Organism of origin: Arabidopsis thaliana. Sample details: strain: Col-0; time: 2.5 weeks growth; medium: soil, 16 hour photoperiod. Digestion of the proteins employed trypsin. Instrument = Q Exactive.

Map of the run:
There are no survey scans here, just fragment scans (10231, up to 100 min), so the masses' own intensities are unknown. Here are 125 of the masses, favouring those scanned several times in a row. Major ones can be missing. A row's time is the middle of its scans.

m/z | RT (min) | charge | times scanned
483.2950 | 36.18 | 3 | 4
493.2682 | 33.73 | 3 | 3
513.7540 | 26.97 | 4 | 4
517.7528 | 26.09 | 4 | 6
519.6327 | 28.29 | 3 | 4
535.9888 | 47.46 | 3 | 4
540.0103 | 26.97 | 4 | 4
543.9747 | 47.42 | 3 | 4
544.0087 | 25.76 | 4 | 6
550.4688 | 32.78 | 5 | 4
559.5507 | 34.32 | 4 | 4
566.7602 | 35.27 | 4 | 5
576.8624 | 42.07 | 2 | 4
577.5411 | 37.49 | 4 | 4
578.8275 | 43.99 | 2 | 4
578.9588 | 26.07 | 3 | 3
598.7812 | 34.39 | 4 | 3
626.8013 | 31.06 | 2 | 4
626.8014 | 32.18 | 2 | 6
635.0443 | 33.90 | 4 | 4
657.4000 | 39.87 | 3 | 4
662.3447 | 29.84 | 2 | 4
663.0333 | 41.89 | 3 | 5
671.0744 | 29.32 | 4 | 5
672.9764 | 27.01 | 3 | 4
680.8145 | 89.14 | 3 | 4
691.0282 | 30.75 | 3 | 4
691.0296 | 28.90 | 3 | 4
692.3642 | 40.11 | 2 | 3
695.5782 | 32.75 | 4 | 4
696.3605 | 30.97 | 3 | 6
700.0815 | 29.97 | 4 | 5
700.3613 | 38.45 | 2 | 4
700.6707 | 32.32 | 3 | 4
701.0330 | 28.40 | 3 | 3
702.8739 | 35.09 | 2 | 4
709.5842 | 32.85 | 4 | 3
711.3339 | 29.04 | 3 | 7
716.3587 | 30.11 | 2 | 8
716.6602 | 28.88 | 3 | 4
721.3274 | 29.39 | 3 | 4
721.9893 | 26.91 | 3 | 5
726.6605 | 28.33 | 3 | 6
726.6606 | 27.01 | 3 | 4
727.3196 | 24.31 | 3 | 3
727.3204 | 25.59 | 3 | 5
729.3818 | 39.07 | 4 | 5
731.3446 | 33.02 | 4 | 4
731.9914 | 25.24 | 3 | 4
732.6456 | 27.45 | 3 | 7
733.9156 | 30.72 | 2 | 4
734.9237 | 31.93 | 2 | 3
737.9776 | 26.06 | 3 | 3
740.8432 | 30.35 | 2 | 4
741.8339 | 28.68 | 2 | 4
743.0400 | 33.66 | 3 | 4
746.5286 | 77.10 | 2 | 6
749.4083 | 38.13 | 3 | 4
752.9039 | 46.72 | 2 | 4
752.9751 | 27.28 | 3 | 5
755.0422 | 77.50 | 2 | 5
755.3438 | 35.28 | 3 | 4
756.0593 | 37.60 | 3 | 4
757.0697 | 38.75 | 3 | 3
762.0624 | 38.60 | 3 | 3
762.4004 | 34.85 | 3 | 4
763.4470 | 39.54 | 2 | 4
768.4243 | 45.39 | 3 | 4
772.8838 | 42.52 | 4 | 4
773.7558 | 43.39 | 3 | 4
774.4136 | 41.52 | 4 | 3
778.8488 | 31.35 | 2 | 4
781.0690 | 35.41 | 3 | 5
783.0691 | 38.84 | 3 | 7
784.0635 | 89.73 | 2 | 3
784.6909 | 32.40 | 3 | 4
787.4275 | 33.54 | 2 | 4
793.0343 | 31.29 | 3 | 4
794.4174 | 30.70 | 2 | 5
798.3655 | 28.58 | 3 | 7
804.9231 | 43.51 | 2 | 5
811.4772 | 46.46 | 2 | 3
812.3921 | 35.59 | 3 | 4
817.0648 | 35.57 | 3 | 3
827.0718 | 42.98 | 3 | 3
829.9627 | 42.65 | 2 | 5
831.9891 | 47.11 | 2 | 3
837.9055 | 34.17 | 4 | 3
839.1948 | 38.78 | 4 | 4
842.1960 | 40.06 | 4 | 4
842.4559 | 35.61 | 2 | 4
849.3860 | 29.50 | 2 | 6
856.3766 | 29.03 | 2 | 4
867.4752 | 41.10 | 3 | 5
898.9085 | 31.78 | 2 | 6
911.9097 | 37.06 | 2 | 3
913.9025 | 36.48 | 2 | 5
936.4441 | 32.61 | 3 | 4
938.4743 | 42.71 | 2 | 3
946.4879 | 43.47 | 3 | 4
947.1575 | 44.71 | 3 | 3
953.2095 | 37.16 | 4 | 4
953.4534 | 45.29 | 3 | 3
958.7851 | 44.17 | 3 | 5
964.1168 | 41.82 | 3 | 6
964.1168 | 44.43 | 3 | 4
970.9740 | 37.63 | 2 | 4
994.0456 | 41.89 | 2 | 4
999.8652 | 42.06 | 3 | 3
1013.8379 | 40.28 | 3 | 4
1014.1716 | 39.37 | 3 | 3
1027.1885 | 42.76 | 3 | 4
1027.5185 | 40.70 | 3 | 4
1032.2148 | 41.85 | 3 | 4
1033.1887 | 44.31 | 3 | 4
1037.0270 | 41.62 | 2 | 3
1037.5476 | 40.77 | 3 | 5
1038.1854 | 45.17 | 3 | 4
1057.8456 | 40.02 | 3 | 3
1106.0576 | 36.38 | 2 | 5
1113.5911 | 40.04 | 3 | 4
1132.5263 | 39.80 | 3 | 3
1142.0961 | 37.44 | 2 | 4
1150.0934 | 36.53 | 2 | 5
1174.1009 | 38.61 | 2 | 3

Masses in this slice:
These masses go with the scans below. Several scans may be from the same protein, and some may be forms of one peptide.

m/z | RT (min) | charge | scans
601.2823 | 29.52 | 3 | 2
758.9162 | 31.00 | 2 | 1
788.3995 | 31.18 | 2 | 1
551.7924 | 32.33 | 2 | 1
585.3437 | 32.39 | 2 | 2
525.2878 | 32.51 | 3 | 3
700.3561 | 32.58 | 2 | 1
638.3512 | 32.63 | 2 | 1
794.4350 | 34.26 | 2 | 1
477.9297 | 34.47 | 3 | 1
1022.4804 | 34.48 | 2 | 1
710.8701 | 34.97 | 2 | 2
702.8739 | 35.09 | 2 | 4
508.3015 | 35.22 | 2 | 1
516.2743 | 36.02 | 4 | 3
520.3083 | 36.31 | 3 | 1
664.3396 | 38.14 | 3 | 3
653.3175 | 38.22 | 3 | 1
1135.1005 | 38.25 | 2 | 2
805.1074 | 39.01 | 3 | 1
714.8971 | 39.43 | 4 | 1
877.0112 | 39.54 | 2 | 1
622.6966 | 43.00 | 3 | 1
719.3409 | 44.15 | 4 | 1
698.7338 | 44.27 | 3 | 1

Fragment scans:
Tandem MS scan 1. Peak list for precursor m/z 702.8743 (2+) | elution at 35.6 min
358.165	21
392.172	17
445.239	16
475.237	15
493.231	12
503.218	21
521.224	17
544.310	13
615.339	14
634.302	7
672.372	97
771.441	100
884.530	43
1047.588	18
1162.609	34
Peak annotations: y4 (445.24) | y5 (544.31) | y6 (615.34) | y7 (672.37) | y8 (771.44) | y9 (884.53) | y10 (1047.59) | y11 (1162.61) | b3 (358.17) | b4 (521.22) | b5 (634.30) | b4-H2O (503.22) | a4 (493.23)
Candidate peptides:
1. ELDYLVGAVSNPK 99%
Protein: Phosphoglycerate kinase 1, chloroplastic (PGK1, Q9LD57) (or a close relative)

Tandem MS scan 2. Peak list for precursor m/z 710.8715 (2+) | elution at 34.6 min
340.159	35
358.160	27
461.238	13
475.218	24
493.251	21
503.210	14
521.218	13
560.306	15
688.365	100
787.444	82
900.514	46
Against scan 1, the neutral mass is about 15.99 Da heavier. Shared peaks include that scan's b3 and b4. Moved by the same mass: that scan's y4 to 461.24, y5 to 560.31, y7 to 688.37, y8 to 787.44, y9 to 900.51.
Peak annotations: y4 (461.24) | y5 (560.31) | y7 (688.37) | y8 (787.44) | y9 (900.51) | b3 (358.16) | b4 (521.22) | b4-H2O (503.21)
Candidate peptides:
1. ELDYLVGAVSNP[+15.9949]K 70%
2. something else 30%
Protein: Phosphoglycerate kinase 1, chloroplastic (PGK1, Q9LD57) (or a close relative), if the peptide is right

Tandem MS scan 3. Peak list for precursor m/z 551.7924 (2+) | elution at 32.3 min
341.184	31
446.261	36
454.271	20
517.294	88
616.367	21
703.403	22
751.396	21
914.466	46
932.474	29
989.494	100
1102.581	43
Peak annotations: y4 (446.26) | y5 (517.29) | y6 (616.37) | y7 (703.40) | y10 (932.47) | y11 (989.49) | y10-H2O (914.47) | precursor (1102.58)
Candidate peptides:
1. IGGGDSVAAVEK 99%
Protein: Phosphoglycerate kinase 1, chloroplastic (PGK1, Q9LD57) (or a close relative)

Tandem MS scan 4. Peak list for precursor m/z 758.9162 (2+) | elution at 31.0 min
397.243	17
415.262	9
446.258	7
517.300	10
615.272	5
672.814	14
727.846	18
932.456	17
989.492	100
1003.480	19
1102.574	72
Against scan 3, this peptide measures about 414.25 Da heavier. Shared peaks include that scan's y4, y5, y10 and y11.
Peak annotations: y4 (446.26) | y5 (517.30) | y10 (932.46) | y11 (989.49) | y12 (1102.57) | b4 (415.26) | b4-H2O (397.24)
Candidate peptides:
1. VTTIIGGGDSVAAVEK 90%
Protein: Phosphoglycerate kinase 1, chloroplastic (PGK1, Q9LD57) (or a close relative)

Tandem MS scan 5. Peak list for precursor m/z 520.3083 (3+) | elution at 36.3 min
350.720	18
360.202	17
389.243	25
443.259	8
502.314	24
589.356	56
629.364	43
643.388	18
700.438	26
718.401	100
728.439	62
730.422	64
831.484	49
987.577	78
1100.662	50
Peak annotations: y3 (389.24) | y5 (589.36) | y6 (718.40) | y7 (831.48) | y9 (987.58) | y10 (1100.66) | y11++ (643.39) | y13++ (730.42) | b6 (629.36) | b7 (728.44) | a7 (700.44) | internal-SK[+57.0215]IG (443.26)
Candidate peptides:
1. VSSK[+57.0215]IGVIESLLEK 90%
Protein: Phosphoglycerate kinase 1, chloroplastic (PGK1, Q9LD57) (or a close relative)

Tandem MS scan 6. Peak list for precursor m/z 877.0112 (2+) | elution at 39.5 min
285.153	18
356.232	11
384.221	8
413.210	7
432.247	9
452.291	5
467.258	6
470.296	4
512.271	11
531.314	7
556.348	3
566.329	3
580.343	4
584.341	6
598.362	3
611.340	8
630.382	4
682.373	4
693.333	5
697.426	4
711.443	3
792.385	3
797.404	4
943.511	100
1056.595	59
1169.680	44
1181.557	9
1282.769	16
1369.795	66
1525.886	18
Peak annotations: y4 (432.25) | y5 (531.31) | y6 (630.38) | y9 (943.51) | y10 (1056.60) | y11 (1169.68) | y12 (1282.77) | y13 (1369.80) | y15 (1525.89) | b3 (285.15) | b4 (384.22) | b6 (584.34) | b7 (697.43) | b6-H2O (566.33) | a4 (356.23) | a6 (556.35) | internal-PTDVV (512.27) | internal-PTDVVV (611.34)
Candidate peptides:
1. AK[+27.9949]GVSLLLPTDVVVADK 90%
Protein: Phosphoglycerate kinase 1, chloroplastic (PGK1, Q9LD57)

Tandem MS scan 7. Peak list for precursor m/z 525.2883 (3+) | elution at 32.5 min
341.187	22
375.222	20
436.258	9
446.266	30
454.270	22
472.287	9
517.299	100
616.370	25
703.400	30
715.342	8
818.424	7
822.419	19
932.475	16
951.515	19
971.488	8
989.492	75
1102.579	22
Compared with scan 4, this peptide measures about 57.03 Da heavier. The peaks in common include that scan's y4, y5, y10, y11 and y12.
Peak annotations: y3 (375.22) | y4 (446.27) | y5 (517.30) | y6 (616.37) | y7 (703.40) | y8 (818.42) | y10 (932.48) | y11 (989.49) | y12 (1102.58) | y11-H2O (971.49) | b4-H2O (341.19) | b5-H2O (454.27)
Candidate peptides:
1. GVTTIIGGGDSVAAVEK 99%
Protein: Phosphoglycerate kinase 1, chloroplastic (PGK1, Q9LD57) (or a close relative)

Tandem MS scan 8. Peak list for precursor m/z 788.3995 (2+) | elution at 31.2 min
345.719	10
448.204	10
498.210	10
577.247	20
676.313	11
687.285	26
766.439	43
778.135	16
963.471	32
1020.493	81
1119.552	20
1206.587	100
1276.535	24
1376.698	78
Peak annotations: y3 (448.20) | y4 (577.25) | y5 (676.31) | y8 (963.47) | y9 (1020.49) | y10 (1119.55) | y11 (1206.59) | y13 (1376.70)
Candidate peptides:
1. AQGLSVGSSLVEE[+57.0215]DK 25%
2. AQGLSVGSSLVEED[+57.0215]K 25%
3. AQGLSVGSSLVEEDK[+57.0215] 20%
4. something else 30%
These differ only in where the modification sits.
Protein: Phosphoglycerate kinase 1, chloroplastic (PGK1, Q9LD57) (or a close relative), if the peptide is right

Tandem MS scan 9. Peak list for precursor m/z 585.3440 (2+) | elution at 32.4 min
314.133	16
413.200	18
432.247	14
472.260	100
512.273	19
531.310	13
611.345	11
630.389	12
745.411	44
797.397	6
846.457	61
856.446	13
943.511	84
Relative to scan 6, this peptide measures about 583.33 Da lighter. Shared peaks include that scan's y4, y5, y6 and y9.
Peak annotations: y4 (432.25) | y5 (531.31) | y6 (630.39) | y7 (745.41) | y8 (846.46) | y9 (943.51) | y9++ (472.26) | internal-PTD (314.13) | internal-PTDVV (512.27) | internal-PTDVVV (611.35)
Candidate peptides:
1. LLPTDVVVADK 99%
Protein: Phosphoglycerate kinase 1, chloroplastic (PGK1, Q9LD57)

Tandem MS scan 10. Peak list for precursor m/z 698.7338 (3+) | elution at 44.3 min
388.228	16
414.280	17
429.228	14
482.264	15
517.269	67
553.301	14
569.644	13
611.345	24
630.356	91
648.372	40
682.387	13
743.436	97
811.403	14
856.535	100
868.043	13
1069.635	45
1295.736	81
Peak annotations: y3 (388.23) | y4 (517.27) | y5 (630.36) | y6 (743.44) | y7 (856.54) | y10 (1069.64) | y12 (1295.74) | y12++ (648.37) | b4 (429.23) | internal-PEGGVL (553.30)
Candidate peptides:
1. VESLVASLPEGGVLLLENVR 90%
Protein: Phosphoglycerate kinase 1, chloroplastic (PGK1, Q9LD57)

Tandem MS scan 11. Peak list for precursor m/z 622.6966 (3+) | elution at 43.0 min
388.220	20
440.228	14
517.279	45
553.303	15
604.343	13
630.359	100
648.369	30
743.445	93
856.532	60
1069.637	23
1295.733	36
Relative to scan 10, the neutral mass is about 228.11 Da lighter. Shared peaks include scan 10's y4, y5, y6, y7, y10, y12 and y12++.
Peak annotations: y4 (517.28) | y5 (630.36) | y6 (743.45) | y7 (856.53) | y10 (1069.64) | y12 (1295.73) | y12++ (648.37) | internal-PEGGVL (553.30)
Candidate peptides:
1. SLVASLPEGGVLLLENVR 90%
Protein: Phosphoglycerate kinase 1, chloroplastic (PGK1, Q9LD57)

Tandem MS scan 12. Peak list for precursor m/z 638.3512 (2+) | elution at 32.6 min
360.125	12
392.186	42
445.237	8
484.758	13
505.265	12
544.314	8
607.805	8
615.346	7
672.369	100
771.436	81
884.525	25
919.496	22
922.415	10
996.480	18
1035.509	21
Against scan 1, the neutral mass is about 129.05 Da lighter. Recurring here: that scan's y4, y5, y6, y7, y8 and y9. Shifted by that mass: that scan's b4 to 392.19 (b3 here), b5 to 505.27 (b4 here).
Peak annotations: y4 (445.24) | y5 (544.31) | y6 (615.35) | y7 (672.37) | y8 (771.44) | y9 (884.53) | b3 (392.19) | b4 (505.27)
Candidate peptides:
1. LDYLVGAVSNPK 99%
Protein: Phosphoglycerate kinase 1, chloroplastic (PGK1, Q9LD57) (or a close relative)

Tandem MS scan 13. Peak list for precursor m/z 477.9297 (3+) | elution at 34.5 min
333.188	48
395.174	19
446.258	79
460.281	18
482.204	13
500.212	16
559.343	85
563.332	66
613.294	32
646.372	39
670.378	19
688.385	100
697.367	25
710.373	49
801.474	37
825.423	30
Peak annotations: y4 (446.26) | y5 (559.34) | y6 (688.39) | y7 (801.47) | y6-H2O (670.38) | b8-H2O (613.29)
Candidate peptides:
1. ISTGGGASLELLEGK 90%
Protein: Phosphoglycerate kinase 1, chloroplastic (PGK1, Q9LD57) (or a close relative)

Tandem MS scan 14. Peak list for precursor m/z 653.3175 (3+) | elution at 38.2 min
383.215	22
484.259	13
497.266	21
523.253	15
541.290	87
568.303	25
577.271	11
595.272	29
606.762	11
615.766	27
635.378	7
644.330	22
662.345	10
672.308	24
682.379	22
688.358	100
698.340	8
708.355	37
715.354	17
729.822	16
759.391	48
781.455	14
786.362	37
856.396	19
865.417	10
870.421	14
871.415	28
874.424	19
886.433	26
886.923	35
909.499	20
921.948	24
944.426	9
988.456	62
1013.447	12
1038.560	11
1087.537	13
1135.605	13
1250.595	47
Peak annotations: y3 (383.22) | y4 (484.26) | y5 (541.29) | y6 (688.36) | y7 (759.39) | y8 (874.42) | y9 (988.46) | y10 (1087.54) | y11 (1250.60) | b6 (595.27) | b7 (708.36) | b8 (871.42) | y8-H2O (856.40)
Candidate peptides:
1. LASLADLYVNDAFGTAHR and an aluminium ion in place of three protons (+23.958 Da), position not fixed by the fragments 90%
Protein: Phosphoglycerate kinase 1, chloroplastic (PGK1, Q9LD57) (or a close relative)

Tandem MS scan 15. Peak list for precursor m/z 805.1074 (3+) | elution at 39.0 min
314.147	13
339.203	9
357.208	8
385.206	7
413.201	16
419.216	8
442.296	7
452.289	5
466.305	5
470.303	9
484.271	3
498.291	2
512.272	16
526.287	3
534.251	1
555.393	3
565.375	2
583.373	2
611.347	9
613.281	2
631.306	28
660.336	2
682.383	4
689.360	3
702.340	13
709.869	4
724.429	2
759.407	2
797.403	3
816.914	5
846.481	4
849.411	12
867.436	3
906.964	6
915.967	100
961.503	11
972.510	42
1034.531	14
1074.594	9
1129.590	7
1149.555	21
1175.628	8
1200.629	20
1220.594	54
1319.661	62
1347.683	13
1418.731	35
Peak annotations: y5 (534.25) | y6 (631.31) | y7 (702.34) | y8 (849.41) | y9 (1034.53) | y10 (1149.56) | y11 (1220.59) | y12 (1319.66) | y12++ (660.34) | y13 (1418.73) | y13++ (709.87) | y14++ (759.41) | y15++ (816.91) | y16++ (867.44) | y17++ (915.97) | y18++ (972.51) | b4 (357.21) | b5 (470.30) | b6 (583.37) | y17-H2O++ (906.96) | b4-H2O (339.20) | b5-H2O (452.29) | b6-H2O (565.38) | internal-VVAD (385.21) | internal-PTDV (413.20) | internal-PTDVV (512.27)
Candidate peptides:
1. GVSLLLPTDVVVADK[+57.0215]FAPDANSK 90%
Protein: Phosphoglycerate kinase 1, chloroplastic (PGK1, Q9LD57)

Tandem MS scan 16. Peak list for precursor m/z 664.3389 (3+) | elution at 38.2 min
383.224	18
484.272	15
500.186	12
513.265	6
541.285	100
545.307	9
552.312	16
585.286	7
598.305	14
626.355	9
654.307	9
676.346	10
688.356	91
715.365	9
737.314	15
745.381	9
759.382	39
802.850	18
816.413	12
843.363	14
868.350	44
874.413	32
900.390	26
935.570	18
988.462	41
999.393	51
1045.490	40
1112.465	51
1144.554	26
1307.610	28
Peak annotations: y4 (484.27) | y5 (541.29) | y6 (688.36) | y7 (759.38) | y9 (1045.49) | y10 (1144.55) | y11 (1307.61) | y11++ (654.31)
Candidate peptides:
1. LASLADLYVND[+57.0215]AFGTAHR 20%
2. LASLADLYVNDAFGTAH[+57.0215]R 5%
3. something else 75%
These differ only in where the modification sits.
Protein: Phosphoglycerate kinase 1, chloroplastic (PGK1, Q9LD57) (or a close relative), if the peptide is right

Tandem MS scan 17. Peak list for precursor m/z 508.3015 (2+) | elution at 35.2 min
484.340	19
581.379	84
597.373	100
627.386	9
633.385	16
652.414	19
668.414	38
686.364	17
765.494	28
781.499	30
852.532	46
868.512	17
Peak annotations: y5 (597.37) | y6 (668.41) | y7 (781.50) | y8 (868.51)
Candidate peptides:
1. FSLAP[+15.9949]LVPR 35%
2. FSLAPLVP[+15.9949]R 35%
3. something else 30%
These differ only in where the modification sits.
Protein: Phosphoglycerate kinase 1, chloroplastic (PGK1, Q9LD57) (or a close relative), if the peptide is right

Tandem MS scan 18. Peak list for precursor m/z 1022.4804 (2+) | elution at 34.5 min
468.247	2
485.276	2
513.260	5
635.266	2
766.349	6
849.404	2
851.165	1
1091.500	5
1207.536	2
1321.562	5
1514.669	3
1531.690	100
Peak annotations: y5 (635.27) | y7 (849.40) | y9 (1091.50) | y11 (1321.56) | y13 (1531.69) | y13++ (766.35) | y13-NH3 (1514.67)
Candidate peptides:
1. ADLNVPLDDNQTIT[+27.9949]DDTR 20%
2. ADLNVPLDDNQTITDDT[+27.9949]R 20%
3. something else 60%
These differ only in where the modification sits.
Protein: Phosphoglycerate kinase 1, chloroplastic (PGK1, Q9LD57), if the peptide is right

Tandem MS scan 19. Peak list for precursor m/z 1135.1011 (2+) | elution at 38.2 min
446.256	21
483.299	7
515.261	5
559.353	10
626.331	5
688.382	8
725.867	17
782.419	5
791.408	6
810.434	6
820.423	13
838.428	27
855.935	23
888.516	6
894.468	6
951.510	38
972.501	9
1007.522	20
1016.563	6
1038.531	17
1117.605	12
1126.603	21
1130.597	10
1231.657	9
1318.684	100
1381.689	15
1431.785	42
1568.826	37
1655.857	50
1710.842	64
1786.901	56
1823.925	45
Against scan 13, this peptide measures about 837.42 Da heavier. Shared peaks include scan 13's y4, y5 and y6.
Peak annotations: y4 (446.26) | y5 (559.35) | y6 (688.38) | y8 (888.52) | y10 (1016.56) | y12 (1130.60) | y13 (1231.66) | y14 (1318.68) | y15 (1431.79) | y16 (1568.83) | y17 (1655.86) | y18 (1786.90) | y21++ (1007.52) | b6 (483.30) | b9 (838.43) | b10 (951.51) | b11 (1038.53) | b16 (1381.69) | b18++ (791.41) | b19 (1710.84) | b19++ (855.94) | b20 (1823.93) | b9-H2O (820.42) | b17-H2O++ (725.87) | a9 (810.43) | precursor-NH3++ (1126.60)
Candidate peptides:
1. VGVAGVMSHISTGGGASLELLEGK 99%
Protein: Phosphoglycerate kinase 1, chloroplastic (PGK1, Q9LD57) (or a close relative)

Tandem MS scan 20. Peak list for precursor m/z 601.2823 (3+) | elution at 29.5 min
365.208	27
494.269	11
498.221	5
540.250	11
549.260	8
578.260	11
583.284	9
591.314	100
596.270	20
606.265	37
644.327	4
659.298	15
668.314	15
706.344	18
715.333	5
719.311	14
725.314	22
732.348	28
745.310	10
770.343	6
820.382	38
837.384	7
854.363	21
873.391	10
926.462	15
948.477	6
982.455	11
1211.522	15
Peak annotations: y4 (494.27) | y5 (591.31) | y6 (706.34) | y7 (820.38) | y8 (948.48) | y11++ (668.31) | y12++ (732.35) | b4 (596.27) | b5 (725.31) | b6 (854.36) | b7 (982.46) | b9 (1211.52) | b9++ (606.27) | b11++ (719.31) | y11-H2O++ (659.30) | b4-H2O (578.26)
Candidate peptides:
1. [+27.9949]-FYKEEEKNDPEFAK 85%
2. something else 15%
Protein: Phosphoglycerate kinase 1, chloroplastic (PGK1, Q9LD57)

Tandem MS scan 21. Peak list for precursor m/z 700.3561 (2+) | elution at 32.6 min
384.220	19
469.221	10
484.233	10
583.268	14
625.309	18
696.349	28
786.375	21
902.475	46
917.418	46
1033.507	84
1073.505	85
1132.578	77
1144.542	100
Peak annotations: y9 (786.38) | y10 (917.42) | y12 (1073.51) | y13 (1144.54) | b5 (384.22) | internal-MSHI (469.22)
Candidate peptides:
1. VGVAGVMSHISTGGGA 90%
Protein: Phosphoglycerate kinase 1, chloroplastic (PGK1, Q9LD57) (or a close relative)

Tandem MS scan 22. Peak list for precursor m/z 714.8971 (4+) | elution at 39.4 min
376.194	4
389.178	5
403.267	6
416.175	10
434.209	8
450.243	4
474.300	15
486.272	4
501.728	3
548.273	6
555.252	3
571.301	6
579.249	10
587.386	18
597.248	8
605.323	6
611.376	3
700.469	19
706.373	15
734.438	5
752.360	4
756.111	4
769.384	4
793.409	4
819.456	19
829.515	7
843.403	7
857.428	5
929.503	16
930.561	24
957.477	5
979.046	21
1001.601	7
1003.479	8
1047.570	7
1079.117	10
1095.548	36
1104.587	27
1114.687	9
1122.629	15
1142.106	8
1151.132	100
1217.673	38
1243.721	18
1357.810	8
Peak annotations: y3 (403.27) | y4 (474.30) | y5 (587.39) | y6 (700.47) | y7 (829.52) | y8 (930.56) | y9 (1001.60) | y10 (1114.69) | y11 (1243.72) | y16++ (929.50) | y17++ (979.05) | y19++ (1079.12) | y20++ (1122.63) | y21++ (1151.13) | y13-NH3++ (734.44) | y21-H2O++ (1142.11) | b9-H2O (769.38)
Candidate peptides:
1. AQGLSVGSSLVEEDKLELATELLAK[+57.0215]AK 65%
2. AQGLSVGSSLVEEDKLELATELLAKAK[+57.0215] 5%
3. something else 30%
These differ only in where the modification sits.
Protein: Phosphoglycerate kinase 1, chloroplastic (PGK1, Q9LD57), if the peptide is right

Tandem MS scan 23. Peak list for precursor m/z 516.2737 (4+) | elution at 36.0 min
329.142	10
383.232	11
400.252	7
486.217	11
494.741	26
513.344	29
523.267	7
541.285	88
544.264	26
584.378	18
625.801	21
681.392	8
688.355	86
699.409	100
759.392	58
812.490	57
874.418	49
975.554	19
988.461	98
Relative to scan 14, this peptide measures about 104.14 Da heavier. Recurring here: scan 14's y5, y6, y7, y8 and y9. Moved by the same mass: that scan's b6 to 699.41 (b7 here), b7 to 812.49 (b8 here), b8 to 975.55 (b9 here).
Peak annotations: y5 (541.29) | y6 (688.36) | y7 (759.39) | y8 (874.42) | y9 (988.46) | y10++ (544.26) | y11++ (625.80) | b5 (513.34) | b6 (584.38) | b7 (699.41) | b8 (812.49) | b9 (975.55) | y9-NH3++ (486.22) | b4-NH3 (383.23) | b7-H2O (681.39)
Candidate peptides:
1. KLASLADLYVNDAFGTAHR 99%
Protein: Phosphoglycerate kinase 1, chloroplastic (PGK1, Q9LD57) (or a close relative)

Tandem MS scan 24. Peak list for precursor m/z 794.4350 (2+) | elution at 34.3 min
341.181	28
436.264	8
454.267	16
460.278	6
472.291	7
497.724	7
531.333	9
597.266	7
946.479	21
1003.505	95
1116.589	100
Peak annotations: y4 (460.28) | y10 (946.48) | y11 (1003.51) | y12 (1116.59) | b4-H2O (341.18) | b5-H2O (454.27)
Candidate peptides:
1. GVTTIIGGGDSVAAVE[+14.0157]K 30%
2. something else 70%
Protein: Phosphoglycerate kinase 1, chloroplastic (PGK1, Q9LD57) (or a close relative), if the peptide is right

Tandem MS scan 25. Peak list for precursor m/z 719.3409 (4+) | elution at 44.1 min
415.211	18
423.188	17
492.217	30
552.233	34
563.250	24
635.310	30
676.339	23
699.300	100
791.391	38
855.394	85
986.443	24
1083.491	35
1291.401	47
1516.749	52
Peak annotations: y3 (423.19) | y4 (552.23) | y5 (699.30) | y7 (855.39) | y8 (986.44) | y9 (1083.49) | b4 (492.22) | b5 (563.25) | b6 (676.34) | y5-CH4SO (635.31)
Candidate peptides:
1. TFNEALDTTQTVIWNGPMGVFEM[+15.9949]EK 90%
Protein: Phosphoglycerate kinase 1, chloroplastic (PGK1, Q9LD57)

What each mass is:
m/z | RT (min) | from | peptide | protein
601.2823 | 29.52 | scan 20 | [+27.9949]-FYKEEEKNDPEFAK | PGK1
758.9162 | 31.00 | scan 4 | VTTIIGGGDSVAAVEK | PGK1 (or a close relative)
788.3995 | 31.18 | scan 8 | AQGLSVGSSLVEE[+57.0215]DK (only a guess) | PGK1 (or a close relative), if the peptide is right
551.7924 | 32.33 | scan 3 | IGGGDSVAAVEK | PGK1 (or a close relative)
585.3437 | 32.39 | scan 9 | LLPTDVVVADK | PGK1
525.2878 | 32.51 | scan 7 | GVTTIIGGGDSVAAVEK | PGK1 (or a close relative)
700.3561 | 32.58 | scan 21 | VGVAGVMSHISTGGGA | PGK1 (or a close relative)
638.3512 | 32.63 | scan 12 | LDYLVGAVSNPK | PGK1 (or a close relative)
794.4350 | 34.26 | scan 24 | GVTTIIGGGDSVAAVE[+14.0157]K (only a guess) | PGK1 (or a close relative), if the peptide is right
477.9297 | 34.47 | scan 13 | ISTGGGASLELLEGK | PGK1 (or a close relative)
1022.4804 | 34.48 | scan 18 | ADLNVPLDDNQTIT[+27.9949]DDTR (only a guess) | PGK1, if the peptide is right
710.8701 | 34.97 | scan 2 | ELDYLVGAVSNP[+15.9949]K (uncertain) | PGK1 (or a close relative), if the peptide is right
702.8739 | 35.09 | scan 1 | ELDYLVGAVSNPK | PGK1 (or a close relative)
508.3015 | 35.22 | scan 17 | FSLAP[+15.9949]LVPR (only a guess) | PGK1 (or a close relative), if the peptide is right
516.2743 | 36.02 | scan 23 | KLASLADLYVNDAFGTAHR | PGK1 (or a close relative)
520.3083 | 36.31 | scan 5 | VSSK[+57.0215]IGVIESLLEK | PGK1 (or a close relative)
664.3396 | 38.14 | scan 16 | LASLADLYVND[+57.0215]AFGTAHR (only a guess) | PGK1 (or a close relative), if the peptide is right
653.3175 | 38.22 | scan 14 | LASLADLYVNDAFGTAHR + an aluminium ion in place of three protons (+23.958 Da) (site open) | PGK1 (or a close relative)
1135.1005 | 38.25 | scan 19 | VGVAGVMSHISTGGGASLELLEGK | PGK1 (or a close relative)
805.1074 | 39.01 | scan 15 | GVSLLLPTDVVVADK[+57.0215]FAPDANSK | PGK1
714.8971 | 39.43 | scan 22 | AQGLSVGSSLVEEDKLELATELLAK[+57.0215]AK (uncertain) | PGK1, if the peptide is right
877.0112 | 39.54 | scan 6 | AK[+27.9949]GVSLLLPTDVVVADK | PGK1
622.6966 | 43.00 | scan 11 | SLVASLPEGGVLLLENVR | PGK1
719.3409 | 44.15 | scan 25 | TFNEALDTTQTVIWNGPMGVFEM[+15.9949]EK | PGK1
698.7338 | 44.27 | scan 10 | VESLVASLPEGGVLLLENVR | PGK1

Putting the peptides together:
- Scans 1, 3, 4, 5, 6, 7, 9, 10, 11, 12, 13, 14, 15, 19, 20, 21, 23 and 25: 18 peptides of Phosphoglycerate kinase 1, chloroplastic (PGK1, Q9LD57). These scans cover residues 178-230, 254-266, 278-291, 335-359, 382-406 and 425-465 of its 481 residues. 11 of the peptides could also come from a close relative. Scans 2, 8, 16, 17, 18, 22 and 24 may belong here too.